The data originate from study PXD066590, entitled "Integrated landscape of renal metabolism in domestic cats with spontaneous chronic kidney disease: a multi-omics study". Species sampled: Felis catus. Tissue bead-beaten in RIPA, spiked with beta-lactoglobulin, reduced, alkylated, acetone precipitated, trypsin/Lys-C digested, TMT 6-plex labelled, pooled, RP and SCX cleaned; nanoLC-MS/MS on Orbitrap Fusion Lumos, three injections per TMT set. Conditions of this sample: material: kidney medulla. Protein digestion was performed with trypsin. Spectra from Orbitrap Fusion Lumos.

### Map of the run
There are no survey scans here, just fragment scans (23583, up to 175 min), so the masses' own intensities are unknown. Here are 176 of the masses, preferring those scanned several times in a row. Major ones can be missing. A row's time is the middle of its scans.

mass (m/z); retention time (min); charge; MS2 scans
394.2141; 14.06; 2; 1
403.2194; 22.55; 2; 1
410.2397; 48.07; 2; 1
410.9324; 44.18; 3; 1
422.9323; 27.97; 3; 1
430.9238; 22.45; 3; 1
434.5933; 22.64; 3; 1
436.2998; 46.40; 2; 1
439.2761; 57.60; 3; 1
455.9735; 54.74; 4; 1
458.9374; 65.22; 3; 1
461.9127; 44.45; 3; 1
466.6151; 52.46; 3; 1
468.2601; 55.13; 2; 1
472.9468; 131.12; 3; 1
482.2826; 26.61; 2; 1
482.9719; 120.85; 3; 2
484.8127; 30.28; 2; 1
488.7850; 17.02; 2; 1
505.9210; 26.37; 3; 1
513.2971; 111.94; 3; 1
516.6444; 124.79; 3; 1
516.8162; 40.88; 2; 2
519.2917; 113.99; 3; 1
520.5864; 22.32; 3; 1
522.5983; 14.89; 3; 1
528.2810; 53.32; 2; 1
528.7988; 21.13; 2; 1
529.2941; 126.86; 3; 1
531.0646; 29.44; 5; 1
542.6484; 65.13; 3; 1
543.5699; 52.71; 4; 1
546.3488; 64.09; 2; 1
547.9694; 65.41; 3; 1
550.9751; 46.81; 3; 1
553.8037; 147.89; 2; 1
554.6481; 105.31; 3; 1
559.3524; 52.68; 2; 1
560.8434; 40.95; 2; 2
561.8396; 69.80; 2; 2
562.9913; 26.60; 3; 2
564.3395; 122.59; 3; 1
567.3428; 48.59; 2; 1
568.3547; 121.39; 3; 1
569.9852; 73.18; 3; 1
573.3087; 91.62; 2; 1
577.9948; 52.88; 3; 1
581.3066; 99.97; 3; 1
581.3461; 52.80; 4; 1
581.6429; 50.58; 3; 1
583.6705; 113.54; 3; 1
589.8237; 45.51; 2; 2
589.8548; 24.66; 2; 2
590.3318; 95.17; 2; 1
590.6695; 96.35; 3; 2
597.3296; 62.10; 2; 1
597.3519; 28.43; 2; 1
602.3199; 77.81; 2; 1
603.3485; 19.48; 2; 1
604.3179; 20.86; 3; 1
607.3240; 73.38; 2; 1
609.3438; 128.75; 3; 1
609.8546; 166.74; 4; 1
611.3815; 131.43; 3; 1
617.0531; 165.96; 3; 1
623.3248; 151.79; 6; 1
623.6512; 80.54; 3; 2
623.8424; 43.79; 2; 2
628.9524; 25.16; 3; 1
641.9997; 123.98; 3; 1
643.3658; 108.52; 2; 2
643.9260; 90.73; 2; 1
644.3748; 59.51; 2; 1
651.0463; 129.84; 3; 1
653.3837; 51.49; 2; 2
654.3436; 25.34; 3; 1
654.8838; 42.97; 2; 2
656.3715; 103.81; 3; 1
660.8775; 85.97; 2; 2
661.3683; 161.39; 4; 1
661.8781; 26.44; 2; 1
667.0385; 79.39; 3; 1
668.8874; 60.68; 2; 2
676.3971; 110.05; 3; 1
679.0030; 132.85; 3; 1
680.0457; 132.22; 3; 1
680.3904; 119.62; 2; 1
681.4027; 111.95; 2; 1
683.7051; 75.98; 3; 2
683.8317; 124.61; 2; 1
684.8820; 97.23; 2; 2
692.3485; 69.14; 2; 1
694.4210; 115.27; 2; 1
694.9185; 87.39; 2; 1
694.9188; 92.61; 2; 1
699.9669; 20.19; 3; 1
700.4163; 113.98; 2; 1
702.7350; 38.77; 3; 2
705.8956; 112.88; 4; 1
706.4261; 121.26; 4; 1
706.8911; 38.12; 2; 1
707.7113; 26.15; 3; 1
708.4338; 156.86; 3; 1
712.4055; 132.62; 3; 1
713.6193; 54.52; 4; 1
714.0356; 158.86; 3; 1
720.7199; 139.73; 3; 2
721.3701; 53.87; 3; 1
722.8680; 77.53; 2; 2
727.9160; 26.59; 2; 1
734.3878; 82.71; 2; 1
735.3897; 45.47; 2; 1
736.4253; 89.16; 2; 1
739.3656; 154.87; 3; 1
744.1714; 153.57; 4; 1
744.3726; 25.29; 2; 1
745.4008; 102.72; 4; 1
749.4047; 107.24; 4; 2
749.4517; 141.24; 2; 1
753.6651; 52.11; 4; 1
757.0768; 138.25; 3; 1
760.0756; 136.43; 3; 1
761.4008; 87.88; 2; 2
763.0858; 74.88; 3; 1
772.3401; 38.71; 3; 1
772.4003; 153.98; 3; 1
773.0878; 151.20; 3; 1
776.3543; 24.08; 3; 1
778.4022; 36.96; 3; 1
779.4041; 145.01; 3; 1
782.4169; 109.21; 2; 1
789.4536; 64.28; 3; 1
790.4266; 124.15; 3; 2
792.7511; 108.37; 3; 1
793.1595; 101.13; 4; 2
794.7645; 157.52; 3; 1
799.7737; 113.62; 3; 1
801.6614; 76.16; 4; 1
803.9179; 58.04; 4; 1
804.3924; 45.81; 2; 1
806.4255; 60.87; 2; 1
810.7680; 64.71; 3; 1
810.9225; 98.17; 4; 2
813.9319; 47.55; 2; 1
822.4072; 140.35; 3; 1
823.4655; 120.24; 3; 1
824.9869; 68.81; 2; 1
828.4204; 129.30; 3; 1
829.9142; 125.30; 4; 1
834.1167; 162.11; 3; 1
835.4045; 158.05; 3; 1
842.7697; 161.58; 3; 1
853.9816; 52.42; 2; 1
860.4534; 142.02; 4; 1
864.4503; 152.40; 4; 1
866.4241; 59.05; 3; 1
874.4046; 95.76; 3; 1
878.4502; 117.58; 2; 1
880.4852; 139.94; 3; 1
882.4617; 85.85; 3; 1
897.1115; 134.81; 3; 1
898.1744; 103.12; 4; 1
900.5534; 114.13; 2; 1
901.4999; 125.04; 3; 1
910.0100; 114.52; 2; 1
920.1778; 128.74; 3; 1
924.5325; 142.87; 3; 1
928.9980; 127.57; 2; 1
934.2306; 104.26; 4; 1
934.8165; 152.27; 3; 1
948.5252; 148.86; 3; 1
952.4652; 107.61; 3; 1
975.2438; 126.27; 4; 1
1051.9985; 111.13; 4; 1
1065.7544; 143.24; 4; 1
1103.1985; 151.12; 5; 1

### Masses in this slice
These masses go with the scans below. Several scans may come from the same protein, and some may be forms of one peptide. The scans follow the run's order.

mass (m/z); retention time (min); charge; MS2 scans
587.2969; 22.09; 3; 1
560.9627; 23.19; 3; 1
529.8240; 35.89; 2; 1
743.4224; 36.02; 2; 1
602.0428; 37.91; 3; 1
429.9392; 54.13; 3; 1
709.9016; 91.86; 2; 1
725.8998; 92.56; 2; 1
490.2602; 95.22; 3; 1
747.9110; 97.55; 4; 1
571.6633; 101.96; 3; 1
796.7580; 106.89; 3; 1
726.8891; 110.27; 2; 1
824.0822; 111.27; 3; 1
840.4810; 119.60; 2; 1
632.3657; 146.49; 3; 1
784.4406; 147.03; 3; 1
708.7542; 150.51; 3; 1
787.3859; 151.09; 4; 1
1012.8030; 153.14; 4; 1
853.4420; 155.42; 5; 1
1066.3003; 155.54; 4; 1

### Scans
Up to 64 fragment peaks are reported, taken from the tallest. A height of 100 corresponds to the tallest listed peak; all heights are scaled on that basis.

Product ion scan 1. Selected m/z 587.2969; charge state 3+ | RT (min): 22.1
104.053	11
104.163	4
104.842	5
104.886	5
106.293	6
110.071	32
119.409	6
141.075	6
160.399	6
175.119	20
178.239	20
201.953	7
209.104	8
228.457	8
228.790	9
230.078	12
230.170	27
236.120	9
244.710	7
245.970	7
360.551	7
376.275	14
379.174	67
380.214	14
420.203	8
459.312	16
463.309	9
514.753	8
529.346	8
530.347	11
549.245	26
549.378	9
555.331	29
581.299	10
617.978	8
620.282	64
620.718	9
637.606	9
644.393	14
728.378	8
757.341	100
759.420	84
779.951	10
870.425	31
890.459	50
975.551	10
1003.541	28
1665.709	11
Peak assignments: 104.05 imm. M, 110.07 imm. H, 175.12 y1, 209.10 internal HA, 230.08 internal ND, 230.17 tag ion, 379.17 y6++, 380.21 b5++, 420.20 y3, 459.31 b2, 530.35 b3, 549.25 y4, 581.30 precursor-H2O+++, 620.28 y5, 644.39 b4, 757.34 y6, 759.42 b5, 870.43 y7, 890.46 b6, 975.55 a7, 1003.54 b7
Interpretation: K[TMT6plex]TANDMIHAENMR
Confidence: very strong
Protein: FERM domain-containing protein (MSN, A0ABI7X2K5)

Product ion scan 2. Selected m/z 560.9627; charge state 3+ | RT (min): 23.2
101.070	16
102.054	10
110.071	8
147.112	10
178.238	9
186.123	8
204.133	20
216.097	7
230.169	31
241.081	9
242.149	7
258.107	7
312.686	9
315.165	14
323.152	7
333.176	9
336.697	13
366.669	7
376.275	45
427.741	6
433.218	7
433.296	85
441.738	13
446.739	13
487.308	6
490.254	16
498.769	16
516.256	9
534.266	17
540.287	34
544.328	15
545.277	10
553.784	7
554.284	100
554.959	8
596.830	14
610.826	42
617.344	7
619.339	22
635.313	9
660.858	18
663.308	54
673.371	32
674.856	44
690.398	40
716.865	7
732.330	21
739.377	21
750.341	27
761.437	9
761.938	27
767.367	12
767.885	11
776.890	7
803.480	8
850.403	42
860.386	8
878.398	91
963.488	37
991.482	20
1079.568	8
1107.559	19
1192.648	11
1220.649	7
Peak assignments: 101.07 imm. Q, 102.05 imm. E, 230.17 tag ion, 323.15 b5-H2O++, 336.70 y4-H2O++, 366.67 b6-H2O++, 376.28 y1, 433.22 b3, 433.30 y2, 516.26 b4-H2O, 534.27 b4, 544.33 y3-H2O, 554.96 precursor-H2O+++, 635.31 a5, 663.31 b5, 673.37 y4-NH3, 690.40 y4, 732.33 b6-H2O, 750.34 b6, 803.48 y5, 850.40 a7, 860.39 b7-H2O, 878.40 b7, 963.49 a8, 991.48 b8
Interpretation: REFTESQLQEGK[TMT6plex]
Confidence: very strong
Protein: Transgelin (TAGLN, A0ABI8ADB1)

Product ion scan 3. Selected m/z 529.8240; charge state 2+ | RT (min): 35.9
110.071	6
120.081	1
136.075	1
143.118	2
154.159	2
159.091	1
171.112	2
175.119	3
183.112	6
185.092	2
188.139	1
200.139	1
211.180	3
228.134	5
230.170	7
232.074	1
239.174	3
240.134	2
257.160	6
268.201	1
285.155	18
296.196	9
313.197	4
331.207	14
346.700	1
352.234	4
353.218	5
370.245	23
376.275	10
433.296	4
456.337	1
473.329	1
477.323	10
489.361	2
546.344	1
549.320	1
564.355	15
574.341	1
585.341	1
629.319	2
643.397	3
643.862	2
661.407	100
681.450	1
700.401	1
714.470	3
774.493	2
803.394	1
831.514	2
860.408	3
Peak assignments: 143.12 internal GL-CO, 171.11 internal GL, 185.09 internal PS, 200.14 a3, 228.13 b3, 230.17 tag ion, 257.16 a4, 285.16 b4, 331.21 y4++, 376.28 y1, 477.32 y2, 546.34 y3-H2O, 564.36 y3, 643.40 y4-H2O, 661.41 y4, 774.49 y5, 831.51 y6
Interpretation: GGLGLPSTK[TMT6plex]
Confidence: very strong
Protein: Ubiquinol-cytochrome c reductase core protein 2 (UQCRC2, A0ABI7YQ76)

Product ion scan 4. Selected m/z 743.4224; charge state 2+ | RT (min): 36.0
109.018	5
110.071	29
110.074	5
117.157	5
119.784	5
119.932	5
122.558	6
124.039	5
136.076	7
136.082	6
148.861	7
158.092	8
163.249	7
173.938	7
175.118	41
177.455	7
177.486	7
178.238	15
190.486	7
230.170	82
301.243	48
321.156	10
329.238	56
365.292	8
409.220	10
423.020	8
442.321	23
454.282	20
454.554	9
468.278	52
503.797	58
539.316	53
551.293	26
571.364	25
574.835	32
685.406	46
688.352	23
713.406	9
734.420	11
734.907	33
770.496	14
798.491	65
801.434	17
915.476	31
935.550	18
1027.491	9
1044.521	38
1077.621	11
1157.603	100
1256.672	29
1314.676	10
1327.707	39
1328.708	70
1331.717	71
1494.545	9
Peak assignments: 110.07 imm. H, 136.08 imm. Y, 158.09 y1-NH3, 175.12 y1, 230.17 tag ion, 301.24 a1, 321.16 y2-NH3, 329.24 b1, 409.22 y3, 442.32 b2, 468.28 b6++, 503.80 b7++, 539.32 b8++, 551.29 y5, 571.36 b3, 574.84 b9++, 685.41 b4, 688.35 y6, 734.42 precursor-H2O++, 734.91 precursor-NH3++, 770.50 a5, 798.49 b5, 801.43 y7, 915.48 y8, 935.55 b6, 1027.49 y9-NH3, 1044.52 y9, 1077.62 b8, 1157.60 y10
Interpretation: [TMT6plex]-VIENLHAAAYR
Confidence: very strong
Protein: Ubiquinol-cytochrome c reductase core protein 2 (UQCRC2, A0ABI7YQ76)

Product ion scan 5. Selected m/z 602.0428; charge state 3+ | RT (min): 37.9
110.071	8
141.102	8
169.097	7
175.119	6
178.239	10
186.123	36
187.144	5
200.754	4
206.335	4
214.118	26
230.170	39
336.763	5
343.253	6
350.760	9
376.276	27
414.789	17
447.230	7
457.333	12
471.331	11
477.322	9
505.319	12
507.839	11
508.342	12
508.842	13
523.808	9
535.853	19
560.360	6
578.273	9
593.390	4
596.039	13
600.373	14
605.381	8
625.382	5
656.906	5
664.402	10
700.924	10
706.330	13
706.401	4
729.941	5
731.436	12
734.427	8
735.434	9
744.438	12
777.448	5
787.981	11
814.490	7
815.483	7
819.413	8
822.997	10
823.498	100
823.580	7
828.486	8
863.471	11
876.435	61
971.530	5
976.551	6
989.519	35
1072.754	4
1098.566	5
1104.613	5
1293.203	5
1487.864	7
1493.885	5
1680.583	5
Peak assignments: 230.17 tag ion, 343.25 b1, 350.76 b2++, 376.28 y1, 414.79 b3++, 471.33 b4++, 477.32 y2, 535.85 b5++, 596.04 precursor-H2O+++, 600.37 b6++, 605.38 y3, 664.40 b7++, 731.44 y8++, 734.43 y4, 863.47 y5, 976.55 y6, 1104.61 y7
Interpretation: [TMT6plex]-LK[TMT6plex]QIEEQTK[TMT6plex]
Confidence: very strong
Protein: FERM domain-containing protein (MSN, A0ABI7X2K5)

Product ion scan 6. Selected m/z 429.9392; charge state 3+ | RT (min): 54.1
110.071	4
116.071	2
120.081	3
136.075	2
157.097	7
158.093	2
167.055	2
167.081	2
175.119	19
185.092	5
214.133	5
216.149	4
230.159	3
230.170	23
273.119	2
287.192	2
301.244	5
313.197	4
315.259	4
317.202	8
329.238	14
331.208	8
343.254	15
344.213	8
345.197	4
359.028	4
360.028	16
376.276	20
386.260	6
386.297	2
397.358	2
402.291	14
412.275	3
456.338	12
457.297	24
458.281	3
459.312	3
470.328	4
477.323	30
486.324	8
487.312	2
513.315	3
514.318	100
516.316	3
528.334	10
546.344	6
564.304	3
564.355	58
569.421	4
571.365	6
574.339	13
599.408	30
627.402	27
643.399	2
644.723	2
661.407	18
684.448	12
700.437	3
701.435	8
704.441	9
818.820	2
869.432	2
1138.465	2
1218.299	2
Relative to scan 3, this peptide measures about 229.16 Da heavier. Recurring here: that scan's y1, y2, y3, y4 and y4++. Moved by the same mass: scan 3's b3 to 457.30, b4 to 514.32.
Peak assignments: 157.10 internal PS-CO, 167.08 internal PS-H2O, 185.09 internal PS, 230.16 y2-H2O++, 230.17 tag ion, 287.19 b1, 331.21 y4++, 344.21 b2, 376.28 y1, 457.30 b3, 459.31 y2-H2O, 477.32 y2, 486.32 a4, 514.32 b4, 546.34 y3-H2O, 564.36 y3, 599.41 a5, 627.40 b5, 643.40 y4-H2O, 661.41 y4
Interpretation: [TMT6plex]-GGLGLPSTK[TMT6plex]
Confidence: very strong
Protein: Ubiquinol-cytochrome c reductase core protein 2 (UQCRC2, A0ABI7YQ76)

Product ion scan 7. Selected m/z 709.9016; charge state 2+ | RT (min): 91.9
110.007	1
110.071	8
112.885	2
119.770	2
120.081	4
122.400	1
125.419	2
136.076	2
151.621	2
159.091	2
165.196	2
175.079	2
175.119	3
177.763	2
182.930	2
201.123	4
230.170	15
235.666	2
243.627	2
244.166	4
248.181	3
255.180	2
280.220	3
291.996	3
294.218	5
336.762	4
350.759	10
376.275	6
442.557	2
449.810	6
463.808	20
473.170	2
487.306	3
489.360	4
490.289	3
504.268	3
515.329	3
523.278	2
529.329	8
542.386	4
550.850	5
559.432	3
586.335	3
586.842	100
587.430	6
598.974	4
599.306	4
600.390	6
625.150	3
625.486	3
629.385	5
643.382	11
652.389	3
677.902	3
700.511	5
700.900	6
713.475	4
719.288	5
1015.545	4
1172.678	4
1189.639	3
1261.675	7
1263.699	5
Peak assignments: 230.17 tag ion, 463.81 b4++, 473.17 internal PEMD, 529.33 b5++, 559.43 a1, 586.84 b6++, 587.43 b1, 643.38 b7++, 700.51 b2, 700.90 precursor-H2O++, 719.29 y6, 1172.68 b6
Interpretation: [TMT6plex]-K[TMT6plex]LPEMDID
Confidence: moderate
Protein: Heat shock 70 kDa protein 4 (HSPA4, A0ABI7ZTF3), if the peptide is right

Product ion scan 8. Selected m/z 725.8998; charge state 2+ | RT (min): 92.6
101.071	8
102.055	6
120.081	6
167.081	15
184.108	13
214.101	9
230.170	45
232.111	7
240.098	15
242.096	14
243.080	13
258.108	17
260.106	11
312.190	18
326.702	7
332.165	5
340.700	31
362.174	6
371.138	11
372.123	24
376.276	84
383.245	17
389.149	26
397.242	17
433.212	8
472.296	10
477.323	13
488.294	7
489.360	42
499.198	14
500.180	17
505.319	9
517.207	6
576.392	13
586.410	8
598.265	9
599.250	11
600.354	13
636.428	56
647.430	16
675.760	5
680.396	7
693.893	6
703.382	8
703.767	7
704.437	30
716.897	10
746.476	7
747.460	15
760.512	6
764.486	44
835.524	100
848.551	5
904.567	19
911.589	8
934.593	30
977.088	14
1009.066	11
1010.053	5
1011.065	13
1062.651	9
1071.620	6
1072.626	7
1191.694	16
Peak assignments: 101.07 a1, 102.06 imm. E, 120.08 imm. F, 230.17 tag ion, 232.11 a2, 240.10 internal EQ-H2O, 242.10 b2-H2O, 243.08 b2-NH3, 258.11 internal EQ, 260.11 b2, 371.14 b3-H2O, 372.12 b3-NH3, 376.28 y1, 389.15 b3, 489.36 y2, 499.20 b4-H2O, 500.18 b4-NH3, 517.21 b4, 598.27 b5-H2O, 599.25 b5-NH3, 636.43 y3, 716.90 precursor-H2O++, 746.48 y4-H2O, 747.46 y4-NH3, 764.49 y4, 835.52 y5, 934.59 y6, 1062.65 y7, 1191.69 y8
Interpretation: QMEQVAQFLK[TMT6plex]
Confidence: very strong
Protein: Transgelin (TAGLN, A0ABI8ADB1)

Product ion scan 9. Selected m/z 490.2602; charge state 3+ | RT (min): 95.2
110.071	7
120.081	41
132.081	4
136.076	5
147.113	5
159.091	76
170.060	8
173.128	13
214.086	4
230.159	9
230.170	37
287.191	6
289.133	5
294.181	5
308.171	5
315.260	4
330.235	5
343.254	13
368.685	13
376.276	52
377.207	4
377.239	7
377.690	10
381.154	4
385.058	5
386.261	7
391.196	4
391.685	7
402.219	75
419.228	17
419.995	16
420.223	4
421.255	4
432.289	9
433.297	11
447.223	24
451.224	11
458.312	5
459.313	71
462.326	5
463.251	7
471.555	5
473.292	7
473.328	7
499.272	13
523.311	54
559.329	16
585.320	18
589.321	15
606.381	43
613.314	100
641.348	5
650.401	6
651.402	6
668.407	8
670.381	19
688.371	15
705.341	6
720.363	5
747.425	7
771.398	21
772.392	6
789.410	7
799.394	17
Peak assignments: 120.08 imm. F, 159.09 imm. W, 230.17 tag ion, 287.19 b1, 376.28 y1, 402.22 b2, 420.22 y4-NH3++, 459.31 y2-CH4SO, 499.27 b3, 523.31 y2, 585.32 a4, 606.38 y3-CH4SO, 613.31 b4, 670.38 y3, 771.40 a5, 799.39 b5
Interpretation: [TMT6plex]-GDPNWFM[Oxidation]K[TMT6plex]
Confidence: very strong
Protein: Transgelin (TAGLN, A0ABI8ADB1)

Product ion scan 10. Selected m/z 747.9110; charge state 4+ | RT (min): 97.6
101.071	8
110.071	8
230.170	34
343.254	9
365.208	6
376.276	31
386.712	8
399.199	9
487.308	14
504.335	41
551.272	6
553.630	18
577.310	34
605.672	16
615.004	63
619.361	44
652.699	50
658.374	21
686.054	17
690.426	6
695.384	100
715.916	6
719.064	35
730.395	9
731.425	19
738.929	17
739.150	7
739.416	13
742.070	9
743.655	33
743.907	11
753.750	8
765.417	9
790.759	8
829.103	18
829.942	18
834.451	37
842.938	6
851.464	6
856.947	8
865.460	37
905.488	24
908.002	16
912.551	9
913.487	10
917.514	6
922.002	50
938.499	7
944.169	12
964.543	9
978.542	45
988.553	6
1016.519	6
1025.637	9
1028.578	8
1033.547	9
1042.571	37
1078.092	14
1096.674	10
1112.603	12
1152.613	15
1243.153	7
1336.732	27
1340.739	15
Peak assignments: 101.07 imm. Q, 230.17 tag ion, 365.21 y4-H2O++, 376.28 y1, 386.71 b4++, 487.31 y2-NH3, 504.34 y2, 551.27 b7++, 553.63 b10+++, 577.31 b11+++, 615.00 b12+++, 619.36 y3, 652.70 b13+++, 695.38 b14+++, 719.06 b15+++, 730.40 y11++, 743.66 precursor-NH3++++, 743.91 precursor-NH3++++ isotope, 765.42 b9++, 790.76 b17+++, 829.10 b18+++, 829.94 b10++, 834.45 y5, 856.95 b11-NH3++, 865.46 b11++, 905.49 y6, 913.49 b12-NH3++, 922.00 b12++, 978.54 b13++, 1016.52 y7-NH3, 1033.55 y7, 1042.57 b14++, 1078.09 b15++, 1112.60 b16-H2O++, 1243.15 b18++
Interpretation: [TMT6plex]-ERQEAEEAK[TMT6plex]EALLQASQDQK[TMT6plex]
Confidence: very strong
Protein: FERM domain-containing protein (MSN, A0ABI7X2K5)

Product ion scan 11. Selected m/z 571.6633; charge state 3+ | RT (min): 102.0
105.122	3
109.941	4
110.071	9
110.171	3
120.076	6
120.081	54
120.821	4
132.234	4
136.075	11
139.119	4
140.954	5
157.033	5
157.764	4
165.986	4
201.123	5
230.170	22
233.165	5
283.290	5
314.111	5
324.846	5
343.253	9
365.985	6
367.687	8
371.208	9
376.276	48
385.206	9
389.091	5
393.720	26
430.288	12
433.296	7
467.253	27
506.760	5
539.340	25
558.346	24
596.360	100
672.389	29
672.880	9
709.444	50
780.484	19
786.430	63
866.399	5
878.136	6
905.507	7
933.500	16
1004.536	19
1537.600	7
Peak assignments: 120.08 imm. F, 136.08 imm. Y, 230.17 tag ion, 343.25 b1, 376.28 y1, 430.29 b2, 539.34 y2, 558.35 b3, 596.36 y3, 672.39 b4, 709.44 y4, 780.48 y5, 786.43 b5, 905.51 a6, 933.50 b6, 1004.54 b7
Interpretation: [TMT6plex]-LSQNNFALGYK[TMT6plex]
Confidence: very strong
Protein: Non-selective voltage-gated ion channel VDAC3 (VDAC3, A0ABI7ZET3)

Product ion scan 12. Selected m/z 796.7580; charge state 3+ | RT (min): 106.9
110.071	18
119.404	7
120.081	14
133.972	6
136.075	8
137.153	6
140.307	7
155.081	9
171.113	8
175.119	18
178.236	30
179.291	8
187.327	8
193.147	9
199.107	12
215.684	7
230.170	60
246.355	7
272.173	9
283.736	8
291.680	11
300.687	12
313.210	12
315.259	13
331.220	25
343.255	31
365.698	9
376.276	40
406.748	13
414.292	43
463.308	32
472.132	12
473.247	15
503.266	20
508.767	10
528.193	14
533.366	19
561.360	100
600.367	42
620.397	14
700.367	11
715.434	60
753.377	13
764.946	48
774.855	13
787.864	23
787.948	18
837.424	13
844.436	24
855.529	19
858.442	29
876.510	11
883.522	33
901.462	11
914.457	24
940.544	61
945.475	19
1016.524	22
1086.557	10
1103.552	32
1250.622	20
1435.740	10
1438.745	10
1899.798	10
Peak assignments: 110.07 imm. H, 120.08 imm. F, 155.08 internal PG, 171.11 internal PT-CO, 199.11 internal PT, 230.17 tag ion, 291.68 y3-H2O++, 300.69 y3++, 315.26 a1, 343.26 b1, 376.28 y1, 414.29 b2, 463.31 y2, 473.25 y6++, 508.77 y7++, 533.37 a3, 561.36 b3, 600.37 y3, 715.43 b5, 753.38 y12++, 837.42 y14++, 844.44 y5, 855.53 a7, 883.52 b7, 914.46 y16++, 940.54 b8, 1016.52 y7, 1103.55 y8, 1250.62 y9
Interpretation: [TMT6plex]-IAFPGPAGPTFSATEDHSK[TMT6plex]
Confidence: very strong
Protein: Deoxyribonuclease-2-alpha (DNASE2, A0ABI8ARS7)

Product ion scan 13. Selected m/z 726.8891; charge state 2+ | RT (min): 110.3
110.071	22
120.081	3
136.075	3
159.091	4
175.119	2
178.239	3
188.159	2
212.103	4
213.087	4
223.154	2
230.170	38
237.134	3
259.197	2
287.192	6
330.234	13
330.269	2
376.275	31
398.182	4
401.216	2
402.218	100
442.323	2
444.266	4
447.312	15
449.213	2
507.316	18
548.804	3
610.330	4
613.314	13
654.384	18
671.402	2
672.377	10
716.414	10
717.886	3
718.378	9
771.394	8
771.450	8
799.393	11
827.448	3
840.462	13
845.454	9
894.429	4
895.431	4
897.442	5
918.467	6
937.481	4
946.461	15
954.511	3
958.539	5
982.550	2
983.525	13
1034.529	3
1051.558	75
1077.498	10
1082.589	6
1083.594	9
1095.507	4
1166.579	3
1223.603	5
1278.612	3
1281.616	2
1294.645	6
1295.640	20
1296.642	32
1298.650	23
Against scan 9, the neutral mass is about 16.00 Da lighter. Recurring here: scan 9's b1, b2, b4, b5 and y1. Moved by the same mass: scan 9's y2 to 507.32, y3 to 654.38.
Peak assignments: 120.08 imm. F, 159.09 imm. W, 212.10 internal PN, 213.09 internal DP, 230.17 tag ion, 259.20 a1, 287.19 b1, 376.28 y1, 398.18 internal PNW, 402.22 b2, 507.32 y2, 613.31 b4, 654.38 y3, 717.89 precursor-H2O++, 718.38 precursor-NH3++, 771.39 a5, 799.39 b5, 840.46 y4, 918.47 a6, 937.48 y5-NH3, 946.46 b6, 954.51 y5, 1034.53 y6-NH3, 1051.56 y6, 1077.50 b7, 1166.58 y7
Interpretation: [TMT6plex]-GDPNWFMK[TMT6plex]
Confidence: very strong
Protein: Transgelin (TAGLN, A0ABI8ADB1)

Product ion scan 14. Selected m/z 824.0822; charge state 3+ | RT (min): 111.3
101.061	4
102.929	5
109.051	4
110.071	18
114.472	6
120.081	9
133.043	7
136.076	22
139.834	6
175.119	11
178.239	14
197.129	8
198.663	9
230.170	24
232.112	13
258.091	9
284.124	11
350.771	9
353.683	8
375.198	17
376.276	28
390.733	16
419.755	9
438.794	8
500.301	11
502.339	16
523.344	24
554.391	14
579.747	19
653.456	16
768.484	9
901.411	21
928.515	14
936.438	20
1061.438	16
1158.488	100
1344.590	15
Peak assignments: 120.08 imm. F, 133.04 imm. C(cam), 136.08 imm. Y, 175.12 y1, 197.13 internal PV, 230.17 tag ion, 258.09 internal PC[Carbamidomethyl], 375.20 y3, 554.39 b3, 579.75 y9++, 653.46 b4, 768.48 b5, 901.41 y7, 928.52 b6, 1061.44 y8, 1158.49 y9, 1344.59 y11
Interpretation: K[TMT6plex]PVVDC[Carbamidomethyl]VVSVPC[Carbamidomethyl]FYTDAER
Confidence: strong
Protein: Heat shock 70 kDa protein 4 (HSPA4, A0ABI7ZTF3)

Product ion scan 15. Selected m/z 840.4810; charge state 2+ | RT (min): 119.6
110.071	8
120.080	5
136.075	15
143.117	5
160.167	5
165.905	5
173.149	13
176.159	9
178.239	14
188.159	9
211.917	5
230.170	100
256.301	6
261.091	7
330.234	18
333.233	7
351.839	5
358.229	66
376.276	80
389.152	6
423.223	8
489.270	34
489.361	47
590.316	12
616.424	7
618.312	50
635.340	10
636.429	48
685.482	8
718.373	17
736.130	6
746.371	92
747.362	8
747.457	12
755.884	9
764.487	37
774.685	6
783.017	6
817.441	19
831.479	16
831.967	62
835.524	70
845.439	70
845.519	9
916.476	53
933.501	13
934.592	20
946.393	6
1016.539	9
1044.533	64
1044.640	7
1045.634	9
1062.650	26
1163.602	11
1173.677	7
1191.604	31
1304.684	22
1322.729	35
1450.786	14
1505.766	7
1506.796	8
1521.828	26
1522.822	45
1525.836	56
Relative to scan 8, this peptide measures about 229.16 Da heavier. The peaks in common include scan 8's y1, y2, y3, y4, y5, y6 and y7. Shifted by that mass: scan 8's b2 to 489.27, b3 to 618.31, b4 to 746.37.
Peak assignments: 120.08 imm. F, 230.17 tag ion, 261.09 internal ME, 330.23 a1, 358.23 b1, 376.28 y1, 389.15 internal MEQ, 489.27 b2, 489.36 y2, 590.32 a3, 618.31 b3, 636.43 y3, 718.37 a4, 746.37 b4, 747.46 y4-NH3, 764.49 y4, 817.44 a5, 831.48 precursor-H2O++, 831.97 precursor-NH3++, 835.52 y5, 845.44 b5, 916.48 b6, 934.59 y6, 1016.54 a7, 1044.53 b7, 1045.63 y7-NH3, 1062.65 y7, 1163.60 a8, 1173.68 y8-H2O, 1191.60 b8, 1304.68 b9, 1322.73 y9
Interpretation: [TMT6plex]-QMEQVAQFLK[TMT6plex]
Confidence: very strong
Protein: Transgelin (TAGLN, A0ABI8ADB1)

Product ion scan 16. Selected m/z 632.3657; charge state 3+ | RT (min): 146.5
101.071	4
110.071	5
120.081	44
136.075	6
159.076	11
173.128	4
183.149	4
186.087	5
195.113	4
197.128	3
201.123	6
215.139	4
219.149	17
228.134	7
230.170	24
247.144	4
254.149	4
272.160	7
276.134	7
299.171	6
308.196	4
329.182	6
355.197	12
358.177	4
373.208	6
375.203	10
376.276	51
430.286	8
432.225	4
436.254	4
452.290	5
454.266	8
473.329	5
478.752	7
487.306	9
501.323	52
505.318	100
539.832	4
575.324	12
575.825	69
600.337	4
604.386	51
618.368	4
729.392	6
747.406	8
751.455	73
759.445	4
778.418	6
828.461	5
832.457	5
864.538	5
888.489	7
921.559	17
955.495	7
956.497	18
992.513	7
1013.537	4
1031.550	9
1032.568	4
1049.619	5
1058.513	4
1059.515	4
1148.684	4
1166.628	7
Peak assignments: 101.07 imm. Q, 120.08 imm. F, 159.08 b2, 173.13 internal TV-CO, 186.09 internal QG, 197.13 internal LT-H2O, 201.12 internal TV, 215.14 internal LT, 219.15 internal FV-CO, 228.13 internal VQ, 230.17 tag ion, 247.14 internal FV, 254.15 b3-H2O, 272.16 b3, 276.13 internal QF, 299.17 internal QGI, 329.18 internal TVQ, 355.20 b4-H2O, 373.21 b4, 375.20 internal VQF, 376.28 y1, 432.23 internal FVQG, 454.27 b5-H2O, 487.31 y2-H2O, 505.32 y2, 600.34 b6, 604.39 y3, 729.39 b7-H2O, 747.41 b7, 751.46 y4, 828.46 b8-H2O, 864.54 y5, 921.56 y6, 1013.54 b10-H2O, 1031.55 b10, 1049.62 y7, 1148.68 y8
Interpretation: SALTVQFVQGIFVEK[TMT6plex]
Confidence: very strong
Protein: small monomeric GTPase (RAP1B, A0ABI7WVY0)

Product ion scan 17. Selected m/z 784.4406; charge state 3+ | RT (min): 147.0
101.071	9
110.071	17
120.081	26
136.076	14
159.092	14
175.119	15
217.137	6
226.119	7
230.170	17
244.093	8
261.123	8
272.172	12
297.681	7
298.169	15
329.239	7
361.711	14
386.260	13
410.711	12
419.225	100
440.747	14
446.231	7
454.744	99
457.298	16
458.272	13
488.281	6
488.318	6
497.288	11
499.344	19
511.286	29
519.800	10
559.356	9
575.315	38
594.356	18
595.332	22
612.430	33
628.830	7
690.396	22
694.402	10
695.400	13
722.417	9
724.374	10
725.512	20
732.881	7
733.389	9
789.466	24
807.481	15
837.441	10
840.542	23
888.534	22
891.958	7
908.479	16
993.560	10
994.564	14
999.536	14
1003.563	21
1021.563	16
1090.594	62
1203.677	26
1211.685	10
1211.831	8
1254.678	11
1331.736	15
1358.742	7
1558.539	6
Peak assignments: 101.07 imm. Q, 110.07 imm. H, 120.08 imm. F, 159.09 imm. W, 175.12 y1, 230.17 tag ion, 244.09 internal EGG, 272.17 y2, 298.17 y5++, 386.26 b2, 458.27 y4, 488.28 y8-H2O++, 497.29 y8++, 499.34 b3, 595.33 y5, 612.43 b4, 694.40 y6, 725.51 b5, 789.47 y7-H2O, 807.48 y7, 840.54 b6, 993.56 y8, 1211.69 b10, 1254.68 y11, 1358.74 b11
Interpretation: [TMT6plex]-GVLLLDQEGGFWLVHSVPR
Confidence: very strong
Protein: Deoxyribonuclease-2-alpha (DNASE2, A0ABI8ARS7)

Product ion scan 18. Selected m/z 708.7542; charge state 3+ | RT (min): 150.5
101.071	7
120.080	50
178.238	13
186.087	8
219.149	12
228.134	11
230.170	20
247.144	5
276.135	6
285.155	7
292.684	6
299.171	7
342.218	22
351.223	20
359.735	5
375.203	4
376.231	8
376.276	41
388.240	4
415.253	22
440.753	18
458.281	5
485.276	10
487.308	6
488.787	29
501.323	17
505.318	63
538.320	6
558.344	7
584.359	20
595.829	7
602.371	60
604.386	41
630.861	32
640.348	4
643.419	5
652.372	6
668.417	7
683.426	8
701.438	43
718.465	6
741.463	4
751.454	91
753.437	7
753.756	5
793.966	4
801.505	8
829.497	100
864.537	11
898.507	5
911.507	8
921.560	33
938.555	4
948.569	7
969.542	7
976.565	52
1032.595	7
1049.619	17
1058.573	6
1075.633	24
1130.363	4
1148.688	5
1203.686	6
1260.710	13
Relative to scan 16, this peptide measures about 229.17 Da heavier. Recurring here: scan 16's y1, y2, y3, y4, y5, y6, y7 and y8. Shifted by that mass: that scan's b2 to 388.24, b3 to 501.32, b4 to 602.37, b6 to 829.50, b7 to 976.57.
Peak assignments: 101.07 imm. Q, 120.08 imm. F, 186.09 internal QG, 219.15 internal FV-CO, 228.13 internal VQ, 230.17 tag ion, 247.14 internal FV, 276.14 internal QF, 285.16 internal VQG, 299.17 internal QGI, 375.20 internal VQF, 376.23 y4++, 376.28 y1, 388.24 b2, 487.31 y2-H2O, 501.32 b3, 505.32 y2, 584.36 b4-H2O, 602.37 b4, 604.39 y3, 683.43 b5-H2O, 701.44 b5, 751.45 y4, 753.44 y11-NH3++, 801.51 a6, 829.50 b6, 864.54 y5, 921.56 y6, 948.57 a7, 976.57 b7, 1032.60 y7-NH3, 1049.62 y7, 1075.63 b8, 1148.69 y8, 1203.69 b9, 1260.71 b10
Interpretation: [TMT6plex]-SALTVQFVQGIFVEK[TMT6plex]
Confidence: very strong
Protein: small monomeric GTPase (RAP1B, A0ABI7WVY0)
Likely also present: [TMT6plex]-DLPITEAVFSALVTGHAR, charge 3, m/z 709.40; its peaks: 458.28 b2, 640.35 y6, 668.42 b4, 898.51 b6, 911.51 y9, 969.54 b7, 1058.57 y10

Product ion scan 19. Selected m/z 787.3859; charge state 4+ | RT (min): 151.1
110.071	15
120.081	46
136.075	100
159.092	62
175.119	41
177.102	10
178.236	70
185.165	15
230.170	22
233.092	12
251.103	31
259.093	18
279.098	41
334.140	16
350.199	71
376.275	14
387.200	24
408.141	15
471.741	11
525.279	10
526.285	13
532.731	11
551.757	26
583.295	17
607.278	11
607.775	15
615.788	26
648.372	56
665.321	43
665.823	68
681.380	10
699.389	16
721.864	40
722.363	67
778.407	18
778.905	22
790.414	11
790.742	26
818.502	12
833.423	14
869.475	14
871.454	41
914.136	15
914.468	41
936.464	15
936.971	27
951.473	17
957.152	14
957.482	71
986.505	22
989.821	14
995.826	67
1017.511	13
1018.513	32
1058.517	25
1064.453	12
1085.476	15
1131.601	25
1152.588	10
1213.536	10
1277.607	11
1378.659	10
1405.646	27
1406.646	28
Peak assignments: 136.08 imm. Y, 159.09 imm. W, 175.12 y1, 251.10 a2, 259.09 internal EE, 279.10 b2, 350.20 y6++, 387.20 y3, 408.14 b3, 471.74 y9++, 532.73 b8++, 551.76 y10++, 583.30 y5-NH3, 607.28 y11-NH3++, 607.78 y11-NH3++ isotope, 615.79 y11++, 665.32 y12++, 665.82 y12++ isotope, 681.38 y6-H2O, 699.39 y6, 721.86 y13++, 722.36 y13++ isotope, 778.41 y14++, 778.91 y14++ isotope, 1064.45 b8, 1085.48 y10-NH3, 1213.54 y11-NH3, 1405.65 b11, 1406.65 b11 isotope
Interpretation: YDEELEERLVEWIIVQC[Carbamidomethyl]GADVGRPDR
Confidence: very strong
Protein: Transgelin (TAGLN, A0ABI8ADB1)

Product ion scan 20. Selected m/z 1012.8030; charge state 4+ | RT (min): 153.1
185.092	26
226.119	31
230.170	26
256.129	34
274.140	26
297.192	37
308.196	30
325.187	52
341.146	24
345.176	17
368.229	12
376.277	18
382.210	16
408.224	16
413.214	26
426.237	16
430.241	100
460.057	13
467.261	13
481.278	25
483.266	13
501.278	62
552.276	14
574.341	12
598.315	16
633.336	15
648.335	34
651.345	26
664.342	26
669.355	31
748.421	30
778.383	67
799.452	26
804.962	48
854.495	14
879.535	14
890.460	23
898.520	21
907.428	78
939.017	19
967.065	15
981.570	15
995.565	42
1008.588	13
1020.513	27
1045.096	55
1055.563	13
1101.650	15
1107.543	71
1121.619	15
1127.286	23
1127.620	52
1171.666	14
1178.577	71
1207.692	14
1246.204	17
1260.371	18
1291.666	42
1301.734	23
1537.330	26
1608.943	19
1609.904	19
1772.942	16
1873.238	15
Peak assignments: 185.09 b2-H2O, 226.12 internal PQ, 230.17 tag ion, 256.13 b3-H2O, 274.14 b3, 308.20 internal PPL, 325.19 internal LPN, 341.15 internal PQD, 345.18 b4, 382.21 internal LPNG, 413.21 y4-NH3, 430.24 y4, 481.28 internal PNGLV, 483.27 y5-H2O, 501.28 y5, 552.28 b7-H2O, 648.34 internal PPLPQD, 651.35 b8-H2O, 664.34 y6, 669.36 b8, 778.38 y7, 907.43 y8, 1020.51 y9, 1107.54 y10, 1127.29 y29+++, 1127.62 y29+++ isotope, 1178.58 y11, 1291.67 y12
Interpretation: TTAAPAGVPPLPQDLEFTK[TMT6plex]LPNGLVIASLENYAPASR
Confidence: strong
Protein: Ubiquinol-cytochrome c reductase core protein 2 (UQCRC2, A0ABI7YQ76)

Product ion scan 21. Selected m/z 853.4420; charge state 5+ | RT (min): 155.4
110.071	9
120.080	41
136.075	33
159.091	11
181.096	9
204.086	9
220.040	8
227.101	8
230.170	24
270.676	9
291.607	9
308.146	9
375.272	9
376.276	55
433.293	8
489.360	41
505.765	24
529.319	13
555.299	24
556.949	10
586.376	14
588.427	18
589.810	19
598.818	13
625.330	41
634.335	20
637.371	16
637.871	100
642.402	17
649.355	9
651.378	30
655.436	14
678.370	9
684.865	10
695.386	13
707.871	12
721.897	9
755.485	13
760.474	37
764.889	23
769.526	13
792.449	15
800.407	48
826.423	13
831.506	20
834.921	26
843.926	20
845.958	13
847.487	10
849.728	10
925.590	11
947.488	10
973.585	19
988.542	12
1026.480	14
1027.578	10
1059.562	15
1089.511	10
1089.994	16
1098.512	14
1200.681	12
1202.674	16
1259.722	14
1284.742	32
Peak assignments: 110.07 imm. H, 120.08 imm. F, 136.08 imm. Y, 230.17 tag ion, 376.28 y1, 489.36 y2, 505.77 b7++, 555.30 b8++, 588.43 y3, 589.81 b9-H2O++, 598.82 b9++, 625.33 b10-H2O++, 634.34 b10++, 651.38 b4, 707.87 b11++, 760.47 y5, 764.89 b12++, 800.41 b13++, 831.51 y6, 834.92 b14-H2O++, 843.93 b14++, 973.59 y8, 1026.48 b17++, 1089.51 b19-H2O++, 1089.99 b19-NH3++, 1098.51 b19++, 1259.72 y11
Interpretation: [TMT6plex]-GVHQPFDVSAFNASYSDSGLFGIYTISQAAAAGDVIK[TMT6plex] as its M+1 isotope
Confidence: very strong
Protein: Ubiquinol-cytochrome c reductase core protein 2 (UQCRC2, A0ABI7YQ76)

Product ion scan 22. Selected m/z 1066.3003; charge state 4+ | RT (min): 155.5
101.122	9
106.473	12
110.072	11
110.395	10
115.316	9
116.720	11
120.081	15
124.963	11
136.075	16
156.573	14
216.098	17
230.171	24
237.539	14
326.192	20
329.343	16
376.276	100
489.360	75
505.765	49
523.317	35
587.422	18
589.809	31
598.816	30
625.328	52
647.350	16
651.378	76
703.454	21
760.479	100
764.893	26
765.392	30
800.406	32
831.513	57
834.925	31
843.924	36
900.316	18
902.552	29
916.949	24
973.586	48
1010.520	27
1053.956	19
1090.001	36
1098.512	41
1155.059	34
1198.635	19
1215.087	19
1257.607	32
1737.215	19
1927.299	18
Peak assignments: 110.07 imm. H, 120.08 imm. F, 136.08 imm. Y, 216.10 internal SQ, 230.17 tag ion, 326.19 b4++, 376.28 y1, 489.36 y2, 505.77 b7++, 523.32 b3, 589.81 b9-H2O++, 598.82 b9++, 625.33 b10-H2O++, 651.38 b4, 703.45 y4, 760.48 y5, 764.89 b12++, 765.39 b12++ isotope, 800.41 b13++, 831.51 y6, 834.93 b14-H2O++, 843.92 b14++, 902.55 y7, 916.95 b15-NH3++, 973.59 y8, 1010.52 b7, 1090.00 b19-NH3++, 1098.51 b19++, 1155.06 b20++, 1198.64 y22-NH3++
Interpretation: [TMT6plex]-GVHQPFDVSAFNASYSDSGLFGIYTISQAAAAGDVIK[TMT6plex]
Confidence: strong
Protein: Ubiquinol-cytochrome c reductase core protein 2 (UQCRC2, A0ABI7YQ76)

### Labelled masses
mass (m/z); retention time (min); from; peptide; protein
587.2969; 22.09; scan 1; K[TMT6plex]TANDMIHAENMR; MSN
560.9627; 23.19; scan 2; REFTESQLQEGK[TMT6plex]; TAGLN
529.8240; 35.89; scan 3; GGLGLPSTK[TMT6plex]; UQCRC2
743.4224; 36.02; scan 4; [TMT6plex]-VIENLHAAAYR; UQCRC2
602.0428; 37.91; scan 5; [TMT6plex]-LK[TMT6plex]QIEEQTK[TMT6plex]; MSN
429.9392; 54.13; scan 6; [TMT6plex]-GGLGLPSTK[TMT6plex]; UQCRC2
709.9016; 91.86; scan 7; [TMT6plex]-K[TMT6plex]LPEMDID (uncertain); HSPA4, if the peptide is right
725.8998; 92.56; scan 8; QMEQVAQFLK[TMT6plex]; TAGLN
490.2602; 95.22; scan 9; [TMT6plex]-GDPNWFM[Oxidation]K[TMT6plex]; TAGLN
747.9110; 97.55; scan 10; [TMT6plex]-ERQEAEEAK[TMT6plex]EALLQASQDQK[TMT6plex]; MSN
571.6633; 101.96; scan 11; [TMT6plex]-LSQNNFALGYK[TMT6plex]; VDAC3
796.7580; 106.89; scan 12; [TMT6plex]-IAFPGPAGPTFSATEDHSK[TMT6plex]; DNASE2
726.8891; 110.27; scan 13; [TMT6plex]-GDPNWFMK[TMT6plex]; TAGLN
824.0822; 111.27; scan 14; K[TMT6plex]PVVDC[Carbamidomethyl]VVSVPC[Carbamidomethyl]FYTDAER; HSPA4
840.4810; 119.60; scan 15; [TMT6plex]-QMEQVAQFLK[TMT6plex]; TAGLN
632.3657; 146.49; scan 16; SALTVQFVQGIFVEK[TMT6plex]; RAP1B
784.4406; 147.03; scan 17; [TMT6plex]-GVLLLDQEGGFWLVHSVPR; DNASE2
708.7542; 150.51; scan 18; [TMT6plex]-SALTVQFVQGIFVEK[TMT6plex]; RAP1B
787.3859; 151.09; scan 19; YDEELEERLVEWIIVQC[Carbamidomethyl]GADVGRPDR; TAGLN
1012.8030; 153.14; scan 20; TTAAPAGVPPLPQDLEFTK[TMT6plex]LPNGLVIASLENYAPASR; UQCRC2
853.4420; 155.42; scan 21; [TMT6plex]-GVHQPFDVSAFNASYSDSGLFGIYTISQAAAAGDVIK[TMT6plex] as its M+1 isotope; UQCRC2
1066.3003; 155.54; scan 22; [TMT6plex]-GVHQPFDVSAFNASYSDSGLFGIYTISQAAAAGDVIK[TMT6plex]; UQCRC2

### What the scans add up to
- Scans 1, 5 and 10: 3 peptides of FERM domain-containing protein (MSN, A0ABI7X2K5). These scans cover residues 427-435, 468-487 and 614-626 of its 653 residues.
- Scans 2, 8, 9, 13, 15 and 19: 4 peptides of Transgelin (TAGLN, A0ABI8ADB1). These scans cover residues 51-76, 119-128, 176-183 and 190-201 of its 230 residues.
- Scans 3, 4, 6, 20, 21 and 22: 4 peptides of Ubiquinol-cytochrome c reductase core protein 2 (UQCRC2, A0ABI7YQ76). These scans cover residues 24-60, 173-183, 242-250 and 316-352 of its 453 residues.
- Scans 12 and 17: 2 peptides of Deoxyribonuclease-2-alpha (DNASE2, A0ABI8ARS7). These scans cover residues 160-178 and 323-341 of its 416 residues.